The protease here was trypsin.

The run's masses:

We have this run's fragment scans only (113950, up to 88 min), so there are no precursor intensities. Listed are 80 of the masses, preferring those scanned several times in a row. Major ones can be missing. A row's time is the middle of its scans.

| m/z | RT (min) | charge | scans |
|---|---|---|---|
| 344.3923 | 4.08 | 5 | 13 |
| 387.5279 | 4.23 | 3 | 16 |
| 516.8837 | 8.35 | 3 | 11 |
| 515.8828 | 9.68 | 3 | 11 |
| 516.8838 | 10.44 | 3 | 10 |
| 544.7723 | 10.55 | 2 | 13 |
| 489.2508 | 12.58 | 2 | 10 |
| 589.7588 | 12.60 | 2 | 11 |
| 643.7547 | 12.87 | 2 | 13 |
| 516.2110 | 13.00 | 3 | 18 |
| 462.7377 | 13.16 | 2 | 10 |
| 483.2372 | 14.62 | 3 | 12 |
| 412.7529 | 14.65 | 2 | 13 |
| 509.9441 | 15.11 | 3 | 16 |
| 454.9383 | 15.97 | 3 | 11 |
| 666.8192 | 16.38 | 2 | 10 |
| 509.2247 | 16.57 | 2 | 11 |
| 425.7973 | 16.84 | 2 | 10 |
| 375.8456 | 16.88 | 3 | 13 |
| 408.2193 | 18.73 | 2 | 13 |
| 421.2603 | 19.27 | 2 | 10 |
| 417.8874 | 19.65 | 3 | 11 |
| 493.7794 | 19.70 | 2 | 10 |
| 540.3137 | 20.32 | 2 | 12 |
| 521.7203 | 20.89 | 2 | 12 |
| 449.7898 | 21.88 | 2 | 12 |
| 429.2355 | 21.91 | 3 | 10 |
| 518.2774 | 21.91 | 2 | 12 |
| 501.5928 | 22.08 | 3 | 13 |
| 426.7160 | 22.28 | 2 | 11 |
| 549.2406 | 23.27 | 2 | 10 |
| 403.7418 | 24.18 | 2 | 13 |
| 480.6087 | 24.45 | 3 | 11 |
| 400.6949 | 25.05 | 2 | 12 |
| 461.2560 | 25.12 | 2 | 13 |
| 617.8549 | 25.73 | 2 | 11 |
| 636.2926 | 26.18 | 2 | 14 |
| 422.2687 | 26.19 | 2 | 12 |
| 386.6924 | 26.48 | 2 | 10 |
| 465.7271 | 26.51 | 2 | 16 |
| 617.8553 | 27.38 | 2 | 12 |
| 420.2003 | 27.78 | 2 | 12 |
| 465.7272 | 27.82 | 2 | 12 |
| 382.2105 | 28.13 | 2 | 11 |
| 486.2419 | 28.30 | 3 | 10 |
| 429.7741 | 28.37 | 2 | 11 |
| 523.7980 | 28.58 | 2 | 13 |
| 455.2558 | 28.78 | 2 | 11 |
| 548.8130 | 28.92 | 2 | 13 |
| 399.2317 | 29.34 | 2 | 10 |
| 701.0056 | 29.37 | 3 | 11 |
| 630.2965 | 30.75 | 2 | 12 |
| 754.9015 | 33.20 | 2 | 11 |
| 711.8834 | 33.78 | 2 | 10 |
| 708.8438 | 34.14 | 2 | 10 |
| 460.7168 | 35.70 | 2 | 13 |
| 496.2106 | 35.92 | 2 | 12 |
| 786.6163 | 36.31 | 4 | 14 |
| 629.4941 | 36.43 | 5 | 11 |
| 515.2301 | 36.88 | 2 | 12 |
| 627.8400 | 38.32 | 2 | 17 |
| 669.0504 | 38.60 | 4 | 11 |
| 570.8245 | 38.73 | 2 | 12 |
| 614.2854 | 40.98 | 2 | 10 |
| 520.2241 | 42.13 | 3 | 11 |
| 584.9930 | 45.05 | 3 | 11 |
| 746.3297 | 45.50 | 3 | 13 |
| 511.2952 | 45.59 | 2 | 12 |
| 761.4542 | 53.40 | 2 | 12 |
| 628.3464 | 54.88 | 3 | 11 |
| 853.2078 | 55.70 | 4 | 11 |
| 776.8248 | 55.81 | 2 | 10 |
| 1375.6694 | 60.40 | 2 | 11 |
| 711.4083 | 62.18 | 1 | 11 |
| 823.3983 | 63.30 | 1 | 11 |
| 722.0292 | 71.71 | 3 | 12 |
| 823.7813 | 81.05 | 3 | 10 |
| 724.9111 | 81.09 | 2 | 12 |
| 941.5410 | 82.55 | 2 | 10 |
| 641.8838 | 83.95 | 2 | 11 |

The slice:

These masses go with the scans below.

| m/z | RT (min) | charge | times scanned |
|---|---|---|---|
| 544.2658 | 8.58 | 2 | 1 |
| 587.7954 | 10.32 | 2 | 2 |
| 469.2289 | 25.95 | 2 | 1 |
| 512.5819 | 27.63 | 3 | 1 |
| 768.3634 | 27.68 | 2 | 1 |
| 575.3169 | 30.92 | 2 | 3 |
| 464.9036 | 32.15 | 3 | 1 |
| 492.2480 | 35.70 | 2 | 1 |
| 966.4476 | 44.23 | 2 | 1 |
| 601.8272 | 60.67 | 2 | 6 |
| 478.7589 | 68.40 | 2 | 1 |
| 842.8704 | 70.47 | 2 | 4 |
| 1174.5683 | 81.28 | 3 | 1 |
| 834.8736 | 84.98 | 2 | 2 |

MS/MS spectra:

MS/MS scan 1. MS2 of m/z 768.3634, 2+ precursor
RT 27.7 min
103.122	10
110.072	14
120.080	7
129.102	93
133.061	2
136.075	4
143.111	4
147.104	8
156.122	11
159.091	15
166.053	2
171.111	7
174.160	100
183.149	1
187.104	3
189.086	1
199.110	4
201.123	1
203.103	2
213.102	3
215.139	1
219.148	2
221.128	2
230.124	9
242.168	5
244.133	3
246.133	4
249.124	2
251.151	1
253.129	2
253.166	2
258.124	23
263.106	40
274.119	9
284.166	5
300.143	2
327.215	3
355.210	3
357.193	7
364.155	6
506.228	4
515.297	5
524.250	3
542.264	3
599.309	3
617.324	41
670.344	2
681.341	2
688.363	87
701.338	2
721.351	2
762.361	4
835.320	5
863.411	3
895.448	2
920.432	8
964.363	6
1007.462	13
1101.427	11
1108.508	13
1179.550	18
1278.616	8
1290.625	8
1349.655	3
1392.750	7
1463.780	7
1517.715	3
Matched peaks:
- y1-H2O, 129.102
- b2, 258.124
- y11, 1179.550
- imm. W, 159.091
- imm. H, 110.072
- y10, 1108.508
- y9, 1007.462
- y12, 1278.616
- y8, 920.432
- imm. F, 120.080
- b3, 357.193
- y6, 762.361
- y7, 863.411
- y13, 1349.655
- y3, 355.210
Best match: WAVATSGTFEMAHK (90%)

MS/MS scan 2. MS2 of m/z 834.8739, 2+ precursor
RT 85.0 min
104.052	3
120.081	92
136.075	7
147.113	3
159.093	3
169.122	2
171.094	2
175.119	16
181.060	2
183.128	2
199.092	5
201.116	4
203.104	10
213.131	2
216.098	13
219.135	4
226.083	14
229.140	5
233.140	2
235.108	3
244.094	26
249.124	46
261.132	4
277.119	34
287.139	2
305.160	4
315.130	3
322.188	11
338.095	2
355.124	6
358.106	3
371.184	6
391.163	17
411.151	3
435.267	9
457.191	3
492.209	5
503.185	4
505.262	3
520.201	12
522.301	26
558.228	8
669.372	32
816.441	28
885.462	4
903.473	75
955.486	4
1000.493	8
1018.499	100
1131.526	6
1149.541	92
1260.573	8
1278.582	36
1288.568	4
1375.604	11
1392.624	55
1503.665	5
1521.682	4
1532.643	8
Matched peaks:
- y8, 1018.499
- imm. F, 120.081
- y9, 1149.541
- y7, 903.473
- y11, 1392.624
- a2, 249.124
- y10, 1278.582
- b2, 277.119
- y5, 669.372
- y6, 816.441
- int(EN), 244.094
- y4, 522.301
- b3, 391.163
- y1, 175.119
- int(EN-H2O), 226.083
- int(EN-CO), 216.098
- b4, 520.201
- y2, 322.188
- y11-NH3, 1375.604
- y3, 435.267
- y10-H2O, 1260.573
- y8-H2O, 1000.493
- y9-H2O, 1131.526
- y12-H2O, 1503.665
- a4, 492.209
- y12, 1521.682
- y2-NH3, 305.160
- y7-H2O, 885.462
- imm. M, 104.052
- int(SF), 235.108
Best match: FENEMDSFFSLFR (99%)

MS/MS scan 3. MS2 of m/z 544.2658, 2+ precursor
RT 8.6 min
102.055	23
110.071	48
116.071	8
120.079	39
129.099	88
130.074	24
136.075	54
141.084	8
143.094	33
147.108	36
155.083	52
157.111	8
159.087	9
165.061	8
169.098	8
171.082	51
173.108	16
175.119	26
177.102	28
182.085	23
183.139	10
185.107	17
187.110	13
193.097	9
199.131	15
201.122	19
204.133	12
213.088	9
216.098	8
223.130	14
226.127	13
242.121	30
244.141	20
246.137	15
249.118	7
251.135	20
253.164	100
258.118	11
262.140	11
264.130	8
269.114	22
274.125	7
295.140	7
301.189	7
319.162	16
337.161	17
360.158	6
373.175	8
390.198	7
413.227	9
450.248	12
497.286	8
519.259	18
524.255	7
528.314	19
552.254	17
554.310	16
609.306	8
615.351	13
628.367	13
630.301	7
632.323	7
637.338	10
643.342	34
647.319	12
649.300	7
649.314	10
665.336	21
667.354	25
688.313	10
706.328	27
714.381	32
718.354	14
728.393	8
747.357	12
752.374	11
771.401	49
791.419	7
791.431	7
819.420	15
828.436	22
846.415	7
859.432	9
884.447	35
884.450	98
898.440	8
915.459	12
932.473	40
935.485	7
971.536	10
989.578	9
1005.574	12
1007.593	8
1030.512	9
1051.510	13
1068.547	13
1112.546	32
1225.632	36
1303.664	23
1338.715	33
Matched peaks:
- imm. Y, 136.075
- b2, 155.083
- imm. H, 110.071
- b7, 706.328
- y1, 182.085
- y2, 269.114
- y4, 519.259
- b6-NH3, 552.254
- b8, 819.420
- y6, 718.354
- y5, 647.319
- b7-H2O, 688.313
- y9, 1030.512
- y5-NH3, 630.301
- y7, 846.415
- a8, 791.419
Best match: GPSQAQHISY (90%)

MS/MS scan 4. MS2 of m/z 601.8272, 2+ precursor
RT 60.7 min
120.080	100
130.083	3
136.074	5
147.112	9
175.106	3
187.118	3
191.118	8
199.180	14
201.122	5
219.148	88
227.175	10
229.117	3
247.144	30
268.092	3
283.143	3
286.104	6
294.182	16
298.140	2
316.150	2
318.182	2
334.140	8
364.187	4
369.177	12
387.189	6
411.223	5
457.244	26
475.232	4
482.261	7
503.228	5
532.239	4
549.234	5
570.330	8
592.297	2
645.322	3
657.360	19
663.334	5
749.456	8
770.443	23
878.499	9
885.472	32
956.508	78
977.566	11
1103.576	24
Matched peaks:
- imm. F, 120.080
- a2, 219.148
- y8, 956.508
- y7, 885.472
- b2, 247.144
- y3, 457.244
- y9, 1103.576
- y6, 770.443
- y5, 657.360
- y2, 294.182
- y1, 147.112
- y4, 570.330
- int(FAD), 334.140
- int(ADLS), 387.189
- int(LS), 201.122
- imm. Y, 136.074
- int(SLY), 364.187
- int(DL), 229.117
- int(DLS), 316.150
- int(DLS-H2O), 298.140
- b3, 318.182
Best match: VFADLSLYFK (99%)

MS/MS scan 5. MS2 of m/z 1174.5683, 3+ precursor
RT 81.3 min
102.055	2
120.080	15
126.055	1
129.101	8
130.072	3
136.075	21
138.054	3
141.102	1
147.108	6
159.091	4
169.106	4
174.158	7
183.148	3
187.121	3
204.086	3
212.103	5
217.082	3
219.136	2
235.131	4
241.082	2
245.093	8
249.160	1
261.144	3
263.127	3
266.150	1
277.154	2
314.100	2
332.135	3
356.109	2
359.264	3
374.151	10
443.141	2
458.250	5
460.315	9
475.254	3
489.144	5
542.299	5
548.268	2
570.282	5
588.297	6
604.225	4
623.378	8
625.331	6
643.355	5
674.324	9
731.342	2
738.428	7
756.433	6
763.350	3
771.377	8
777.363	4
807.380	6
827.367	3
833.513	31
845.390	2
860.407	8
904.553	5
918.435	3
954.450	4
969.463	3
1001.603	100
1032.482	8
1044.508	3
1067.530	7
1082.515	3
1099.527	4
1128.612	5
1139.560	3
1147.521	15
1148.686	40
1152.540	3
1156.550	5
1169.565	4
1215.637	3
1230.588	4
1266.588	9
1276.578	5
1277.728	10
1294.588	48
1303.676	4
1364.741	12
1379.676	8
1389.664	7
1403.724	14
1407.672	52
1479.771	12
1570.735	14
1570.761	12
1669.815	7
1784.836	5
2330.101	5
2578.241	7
Matched peaks:
- y9, 1001.603
- b12, 1407.672
- b11, 1294.588
- y10, 1148.686
- y7, 833.513
- imm. Y, 136.075
- b10, 1147.521
- imm. F, 120.080
- b13, 1570.735
- y13, 1479.771
- y12, 1364.741
- y11, 1277.728
- y4, 460.315
- b6, 674.324
- a11, 1266.588
- b9, 1032.482
- y1-H2O, 129.101
- y5, 623.378
- a12, 1379.676
- b7, 860.407
- b14, 1669.815
- b12-H2O, 1389.664
- y8, 904.553
- b11-H2O, 1276.578
- b2, 212.103
- int(PAPLY), 542.299
- int(DEED), 489.144
- b15, 1784.836
- imm. W, 159.091
- b13-NH3^2+, 777.363
- int(SE), 217.082
- int(PLYT), 475.254
- y3, 359.264
- y16-NH3^2+, 918.435
- imm. E, 102.055
- int(LY), 277.154
- int(LY-CO), 249.160
- int(PAP), 266.150
Best match: NPEPHVWTADFLYVDEEDSEFPAPLYTIVK (99%)

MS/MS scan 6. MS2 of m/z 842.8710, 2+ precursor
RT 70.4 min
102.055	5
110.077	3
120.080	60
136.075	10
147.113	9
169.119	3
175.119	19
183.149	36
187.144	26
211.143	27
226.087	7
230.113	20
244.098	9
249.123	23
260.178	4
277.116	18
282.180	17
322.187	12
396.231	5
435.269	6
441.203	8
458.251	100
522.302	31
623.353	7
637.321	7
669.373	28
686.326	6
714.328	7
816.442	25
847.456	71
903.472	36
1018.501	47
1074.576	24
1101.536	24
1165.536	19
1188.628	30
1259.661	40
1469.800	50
Relative to scan 2, this peptide measures about 15.99 Da heavier. Shared peaks include that scan's y1, y2, y3, y4, y5, y6, y7 and y8. Moved by the same mass: that scan's y9 to 1165.536.
Matched peaks:
- imm. F, 120.080
- y8, 1018.501
- y7, 903.472
- y4, 522.302
- y5, 669.373
- y6, 816.442
- y9-CH4SO, 1101.536
- a2, 249.123
- y9, 1165.536
- y1, 175.119
- b2, 277.116
- y2, 322.187
- y3, 435.269
- imm. E, 102.055
Best match: FENEM(ox)DSFFSLFR (99%)

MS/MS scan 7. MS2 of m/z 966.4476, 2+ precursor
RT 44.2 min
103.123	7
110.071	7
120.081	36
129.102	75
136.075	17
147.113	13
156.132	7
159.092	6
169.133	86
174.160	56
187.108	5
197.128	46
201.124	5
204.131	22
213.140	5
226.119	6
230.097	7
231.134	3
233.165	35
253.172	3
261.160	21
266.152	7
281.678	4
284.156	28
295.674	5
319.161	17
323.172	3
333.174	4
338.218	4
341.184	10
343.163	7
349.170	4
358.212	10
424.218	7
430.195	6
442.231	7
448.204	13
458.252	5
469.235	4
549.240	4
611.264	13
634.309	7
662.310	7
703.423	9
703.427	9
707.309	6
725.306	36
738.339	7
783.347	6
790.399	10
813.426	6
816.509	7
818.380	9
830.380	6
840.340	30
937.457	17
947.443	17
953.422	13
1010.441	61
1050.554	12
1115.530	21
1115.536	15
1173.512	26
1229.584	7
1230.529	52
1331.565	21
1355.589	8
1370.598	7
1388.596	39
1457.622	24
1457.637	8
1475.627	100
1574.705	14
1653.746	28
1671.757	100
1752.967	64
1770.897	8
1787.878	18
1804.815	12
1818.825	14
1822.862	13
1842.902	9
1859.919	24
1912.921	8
Matched peaks:
- y14, 1475.627
- y16, 1671.757
- int(PV-CO), 169.133
- y1-H2O, 129.102
- y9, 1010.441
- y11, 1230.529
- int(PV), 197.128
- y13, 1388.596
- imm. F, 120.081
- y6, 725.306
- a2, 233.165
- y7, 840.340
- y16-H2O, 1653.746
- y10, 1173.512
- y14-H2O, 1457.622
- y2, 204.131
- b2, 261.160
- y12, 1331.565
- imm. Y, 136.075
- y3, 319.161
- y15, 1574.705
- y17, 1818.825
- y1, 147.113
- y5, 611.264
- y4, 448.204
- y8, 953.422
- b3, 358.212
- int(PVSG), 341.184
- int(LDN), 343.163
- y13-H2O, 1370.598
- int(PVSGT), 442.231
- y4-H2O, 430.195
- y6-H2O, 707.309
- y2-NH3, 187.108
Best match: LFPVSGTGYGLDNYEDGK (90%)

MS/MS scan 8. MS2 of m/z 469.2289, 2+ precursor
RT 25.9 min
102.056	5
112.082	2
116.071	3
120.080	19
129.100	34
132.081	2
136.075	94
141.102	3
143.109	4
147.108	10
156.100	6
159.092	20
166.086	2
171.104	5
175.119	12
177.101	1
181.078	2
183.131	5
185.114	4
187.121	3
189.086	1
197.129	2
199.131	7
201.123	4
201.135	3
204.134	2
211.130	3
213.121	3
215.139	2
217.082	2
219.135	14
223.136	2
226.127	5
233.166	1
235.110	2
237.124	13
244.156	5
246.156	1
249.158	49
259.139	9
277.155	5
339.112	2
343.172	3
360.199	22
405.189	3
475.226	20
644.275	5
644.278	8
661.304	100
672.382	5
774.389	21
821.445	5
Matched peaks:
- y5, 661.304
- imm. Y, 136.075
- a2, 249.158
- y3, 360.199
- y6, 774.389
- y4, 475.226
- imm. W, 159.092
- y1, 175.119
- y5-NH3, 644.278
- b2, 277.155
- y3-NH3, 343.172
- y2, 246.156
Best match: YLWDNAR (99%)

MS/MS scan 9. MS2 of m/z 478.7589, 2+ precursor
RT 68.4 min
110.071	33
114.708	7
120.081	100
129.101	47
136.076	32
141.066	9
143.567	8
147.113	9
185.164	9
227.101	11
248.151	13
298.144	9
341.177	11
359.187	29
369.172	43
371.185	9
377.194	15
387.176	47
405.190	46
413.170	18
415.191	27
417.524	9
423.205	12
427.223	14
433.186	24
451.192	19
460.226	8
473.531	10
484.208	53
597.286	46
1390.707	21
Matched peaks: nothing assigned
Best match: no confident match

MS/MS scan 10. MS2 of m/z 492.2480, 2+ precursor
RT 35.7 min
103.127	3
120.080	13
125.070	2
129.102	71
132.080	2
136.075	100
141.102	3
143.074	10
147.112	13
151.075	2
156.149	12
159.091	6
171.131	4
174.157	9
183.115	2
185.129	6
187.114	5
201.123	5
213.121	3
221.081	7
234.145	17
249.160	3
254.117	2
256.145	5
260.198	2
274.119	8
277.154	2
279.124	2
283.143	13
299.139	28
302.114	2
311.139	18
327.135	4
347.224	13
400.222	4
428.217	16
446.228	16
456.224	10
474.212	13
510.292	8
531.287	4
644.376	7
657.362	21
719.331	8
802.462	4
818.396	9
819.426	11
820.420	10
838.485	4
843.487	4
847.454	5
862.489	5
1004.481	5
Matched peaks:
- imm. Y, 136.075
- y1-H2O, 129.102
- a2, 299.139
- y5, 657.362
- int(YF), 311.139
- y2, 234.145
- imm. F, 120.080
- int(YF-CO), 283.143
- y1, 147.112
- y3, 347.224
- y6, 820.420
- y4, 510.292
- int(LS), 201.123
- b2, 327.135
- int(YL-CO), 249.160
- int(YL), 277.154
Best match: YYFYLSK (99%)

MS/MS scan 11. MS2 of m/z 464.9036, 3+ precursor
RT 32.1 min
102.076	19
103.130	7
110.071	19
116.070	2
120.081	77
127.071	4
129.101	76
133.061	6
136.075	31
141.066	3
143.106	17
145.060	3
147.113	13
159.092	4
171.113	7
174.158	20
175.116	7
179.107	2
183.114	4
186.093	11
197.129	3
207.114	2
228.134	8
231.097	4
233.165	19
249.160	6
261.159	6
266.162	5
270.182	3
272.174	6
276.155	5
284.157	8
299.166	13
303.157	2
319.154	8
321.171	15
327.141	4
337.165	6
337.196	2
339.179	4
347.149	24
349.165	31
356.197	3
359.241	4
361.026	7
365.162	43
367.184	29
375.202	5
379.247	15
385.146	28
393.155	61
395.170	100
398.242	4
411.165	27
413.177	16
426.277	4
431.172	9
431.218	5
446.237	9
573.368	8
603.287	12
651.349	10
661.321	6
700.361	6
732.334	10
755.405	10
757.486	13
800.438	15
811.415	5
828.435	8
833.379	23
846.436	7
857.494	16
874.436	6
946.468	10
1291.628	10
Matched peaks:
- imm. F, 120.081
- y1-H2O, 129.101
- y7, 833.379
- imm. H, 110.071
- a2, 233.165
- y1, 147.113
- y5, 603.287
- y8, 946.468
- y6, 732.334
- b4, 446.237
- b8-H2O, 828.435
- b8, 846.436
- b2, 261.159
- b3, 375.202
- y2-H2O, 266.162
Best match: FLNALTEGDFHK selected as M+1 (95%)

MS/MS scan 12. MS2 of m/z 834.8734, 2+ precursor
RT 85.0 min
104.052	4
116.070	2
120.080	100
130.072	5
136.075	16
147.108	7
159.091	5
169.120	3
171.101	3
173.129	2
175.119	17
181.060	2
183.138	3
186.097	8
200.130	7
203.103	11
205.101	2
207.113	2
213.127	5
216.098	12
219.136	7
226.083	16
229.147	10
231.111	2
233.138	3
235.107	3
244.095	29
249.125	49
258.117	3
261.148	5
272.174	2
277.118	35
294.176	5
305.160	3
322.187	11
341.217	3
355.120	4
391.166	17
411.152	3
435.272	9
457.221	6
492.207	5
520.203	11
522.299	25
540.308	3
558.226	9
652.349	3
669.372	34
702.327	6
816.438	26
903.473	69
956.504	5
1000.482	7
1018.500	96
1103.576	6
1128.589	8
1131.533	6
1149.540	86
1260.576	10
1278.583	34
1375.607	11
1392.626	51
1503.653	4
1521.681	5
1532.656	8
Same precursor as scan 2 and at about the same time. Shared peaks include scan 2's y5, y6, y7, y8, y9, y10, y11 and y12.
Matched peaks:
- imm. F, 120.080
- y8, 1018.500
- y9, 1149.540
- y7, 903.473
- y11, 1392.626
- a2, 249.125
- b2, 277.118
- y5, 669.372
- y10, 1278.583
- int(EN), 244.095
- y6, 816.438
- y4, 522.299
- b3, 391.166
- y1, 175.119
- int(EN-H2O), 226.083
- int(EN-CO), 216.098
- y2, 322.187
- y11-NH3, 1375.607
- b4, 520.203
- y10-H2O, 1260.576
- y3, 435.272
- y8-H2O, 1000.482
- y9-H2O, 1131.533
- a4, 492.207
- y12, 1521.681
- y12-H2O, 1503.653
- imm. M, 104.052
- y5-NH3, 652.349
- y2-NH3, 305.160
- int(SF), 235.107
- int(SF-CO), 207.113
Best match: FENEMDSFFSLFR (99%)

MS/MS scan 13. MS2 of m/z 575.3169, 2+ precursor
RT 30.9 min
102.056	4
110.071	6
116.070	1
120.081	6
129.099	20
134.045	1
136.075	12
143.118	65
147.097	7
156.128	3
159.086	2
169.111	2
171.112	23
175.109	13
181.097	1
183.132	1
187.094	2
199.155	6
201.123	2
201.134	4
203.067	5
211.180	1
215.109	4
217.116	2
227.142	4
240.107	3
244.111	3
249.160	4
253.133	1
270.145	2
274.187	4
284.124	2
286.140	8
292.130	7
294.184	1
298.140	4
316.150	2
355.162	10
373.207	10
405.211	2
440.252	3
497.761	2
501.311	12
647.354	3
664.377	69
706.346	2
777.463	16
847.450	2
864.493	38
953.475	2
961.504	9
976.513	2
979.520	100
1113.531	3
Matched peaks:
- y8, 979.520
- y5, 664.377
- a2, 143.118
- y7, 864.493
- b2, 171.112
- y6, 777.463
- imm. Y, 136.075
- y4, 501.311
- b4-H2O, 355.162
- y8-H2O, 961.504
- b3, 286.140
- int(YQ), 292.130
- int(DS), 203.067
- y2, 274.187
- int(DSI-H2O), 298.140
- y5-NH3, 647.354
- int(SI), 201.123
- int(DSI), 316.150
- int(IYQ), 405.211
Best match: AVDSIYQVVR (99%)

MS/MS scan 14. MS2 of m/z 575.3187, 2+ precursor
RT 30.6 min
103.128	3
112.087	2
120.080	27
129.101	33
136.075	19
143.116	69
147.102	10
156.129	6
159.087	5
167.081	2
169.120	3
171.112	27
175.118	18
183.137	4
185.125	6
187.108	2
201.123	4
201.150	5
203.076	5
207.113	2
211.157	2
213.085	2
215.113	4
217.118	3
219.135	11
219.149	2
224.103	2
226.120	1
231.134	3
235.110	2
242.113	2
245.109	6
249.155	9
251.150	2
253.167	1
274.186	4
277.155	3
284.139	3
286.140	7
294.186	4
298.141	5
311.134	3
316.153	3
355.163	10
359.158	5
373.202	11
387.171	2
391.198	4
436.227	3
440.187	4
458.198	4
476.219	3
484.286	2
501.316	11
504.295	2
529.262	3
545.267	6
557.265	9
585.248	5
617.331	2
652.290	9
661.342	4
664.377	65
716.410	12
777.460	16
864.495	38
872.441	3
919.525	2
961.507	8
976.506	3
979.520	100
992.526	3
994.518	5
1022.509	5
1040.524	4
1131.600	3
The same precursor as scan 13 and at about the same time. The peaks in common include that scan's b2, b3, y2, y4, y5, y6, y7 and y8.
Matched peaks:
- y8, 979.520
- a2, 143.116
- y5, 664.377
- y7, 864.495
- b2, 171.112
- imm. Y, 136.075
- y1, 175.118
- y6, 777.460
- y4, 501.316
- b4-H2O, 355.163
- y8-H2O, 961.507
- b3, 286.140
- int(SI), 201.123
- y2, 274.186
- int(YQV), 391.198
- int(IY), 277.155
- y4-NH3, 484.286
- imm. R-NH3, 112.087
Best match: AVDSIYQVVR (99%)

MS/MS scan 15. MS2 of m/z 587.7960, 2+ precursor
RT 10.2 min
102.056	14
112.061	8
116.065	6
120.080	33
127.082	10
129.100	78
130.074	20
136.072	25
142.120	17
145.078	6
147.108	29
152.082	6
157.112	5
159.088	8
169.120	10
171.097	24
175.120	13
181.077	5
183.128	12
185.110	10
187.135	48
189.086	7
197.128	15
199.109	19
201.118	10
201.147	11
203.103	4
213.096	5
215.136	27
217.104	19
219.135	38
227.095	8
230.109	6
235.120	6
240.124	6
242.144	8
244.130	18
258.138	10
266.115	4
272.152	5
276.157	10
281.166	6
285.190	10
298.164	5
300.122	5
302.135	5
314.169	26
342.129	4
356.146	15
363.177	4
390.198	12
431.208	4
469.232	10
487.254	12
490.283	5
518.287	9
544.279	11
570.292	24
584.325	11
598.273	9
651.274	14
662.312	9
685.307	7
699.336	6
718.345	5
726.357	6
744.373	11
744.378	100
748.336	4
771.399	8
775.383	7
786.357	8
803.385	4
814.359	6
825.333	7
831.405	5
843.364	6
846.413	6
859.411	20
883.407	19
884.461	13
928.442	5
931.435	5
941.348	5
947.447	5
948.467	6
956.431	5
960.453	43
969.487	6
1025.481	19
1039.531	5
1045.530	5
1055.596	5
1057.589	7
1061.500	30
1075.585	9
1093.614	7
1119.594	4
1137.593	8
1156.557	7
Matched peaks:
- y6, 744.378
- y8, 960.453
- y9, 1061.500
- b2, 215.136
- y7, 859.411
- int(PEE), 356.146
- b2-H2O, 197.128
- imm. E, 102.056
- int(PEEI), 469.232
- y2, 276.157
- y4, 518.287
- int(PEEIE), 598.273
- b7, 786.357
- y6-H2O, 726.357
- b4, 431.208
- int(DPE), 342.129
Best match: ITTDPEEIEK (99%)

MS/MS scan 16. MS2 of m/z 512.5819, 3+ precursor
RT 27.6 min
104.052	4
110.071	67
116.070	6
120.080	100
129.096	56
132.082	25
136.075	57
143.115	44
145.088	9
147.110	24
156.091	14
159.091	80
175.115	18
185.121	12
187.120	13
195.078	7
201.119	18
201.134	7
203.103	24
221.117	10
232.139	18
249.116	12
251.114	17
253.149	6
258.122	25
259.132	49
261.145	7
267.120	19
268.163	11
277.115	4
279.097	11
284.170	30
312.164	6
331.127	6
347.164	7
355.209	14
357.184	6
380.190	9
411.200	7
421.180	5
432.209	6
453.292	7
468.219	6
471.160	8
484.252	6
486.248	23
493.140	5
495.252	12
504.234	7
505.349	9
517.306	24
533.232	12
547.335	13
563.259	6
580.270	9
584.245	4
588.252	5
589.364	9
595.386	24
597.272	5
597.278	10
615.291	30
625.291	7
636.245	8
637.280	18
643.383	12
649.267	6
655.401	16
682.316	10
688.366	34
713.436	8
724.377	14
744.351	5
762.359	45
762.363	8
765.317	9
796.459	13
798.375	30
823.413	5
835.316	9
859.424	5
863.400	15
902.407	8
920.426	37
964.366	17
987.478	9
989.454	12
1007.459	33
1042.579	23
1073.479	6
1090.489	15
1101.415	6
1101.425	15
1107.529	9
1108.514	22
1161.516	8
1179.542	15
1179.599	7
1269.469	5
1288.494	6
The same neutral mass as scan 1, at another charge and at about the same time. The peaks in common include that scan's b2, y3, y6, y7, y8, y9, y10 and y11.
Matched peaks:
- imm. F, 120.080
- imm. W, 159.091
- imm. H, 110.071
- y6, 762.359
- y8, 920.426
- y9, 1007.459
- y5, 615.291
- y2, 284.170
- b2, 258.122
- y4, 486.248
- y10, 1108.514
- y7, 863.400
- y11, 1179.542
- y10-H2O, 1090.489
- y3, 355.209
- y9-H2O, 989.454
- y5-H2O, 597.278
- y8-H2O, 902.407
- y9^2+, 504.234
- y7^2+, 432.209
- y6-H2O, 744.351
- imm. M, 104.052
Best match: WAVATSGTFEMAHK (99%)

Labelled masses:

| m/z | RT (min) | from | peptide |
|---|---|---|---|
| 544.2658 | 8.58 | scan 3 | GPSQAQHISY |
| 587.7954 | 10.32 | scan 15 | ITTDPEEIEK |
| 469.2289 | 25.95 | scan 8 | YLWDNAR |
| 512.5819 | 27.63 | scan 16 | WAVATSGTFEMAHK |
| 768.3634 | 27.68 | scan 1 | WAVATSGTFEMAHK |
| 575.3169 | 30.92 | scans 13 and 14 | AVDSIYQVVR |
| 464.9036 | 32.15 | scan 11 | FLNALTEGDFHK selected as M+1 |
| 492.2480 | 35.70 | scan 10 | YYFYLSK |
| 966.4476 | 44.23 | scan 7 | LFPVSGTGYGLDNYEDGK |
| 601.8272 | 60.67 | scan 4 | VFADLSLYFK |
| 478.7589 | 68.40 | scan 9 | no label |
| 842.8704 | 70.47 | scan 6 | FENEM(ox)DSFFSLFR |
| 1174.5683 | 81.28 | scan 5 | NPEPHVWTADFLYVDEEDSEFPAPLYTIVK |
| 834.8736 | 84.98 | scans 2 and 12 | FENEMDSFFSLFR |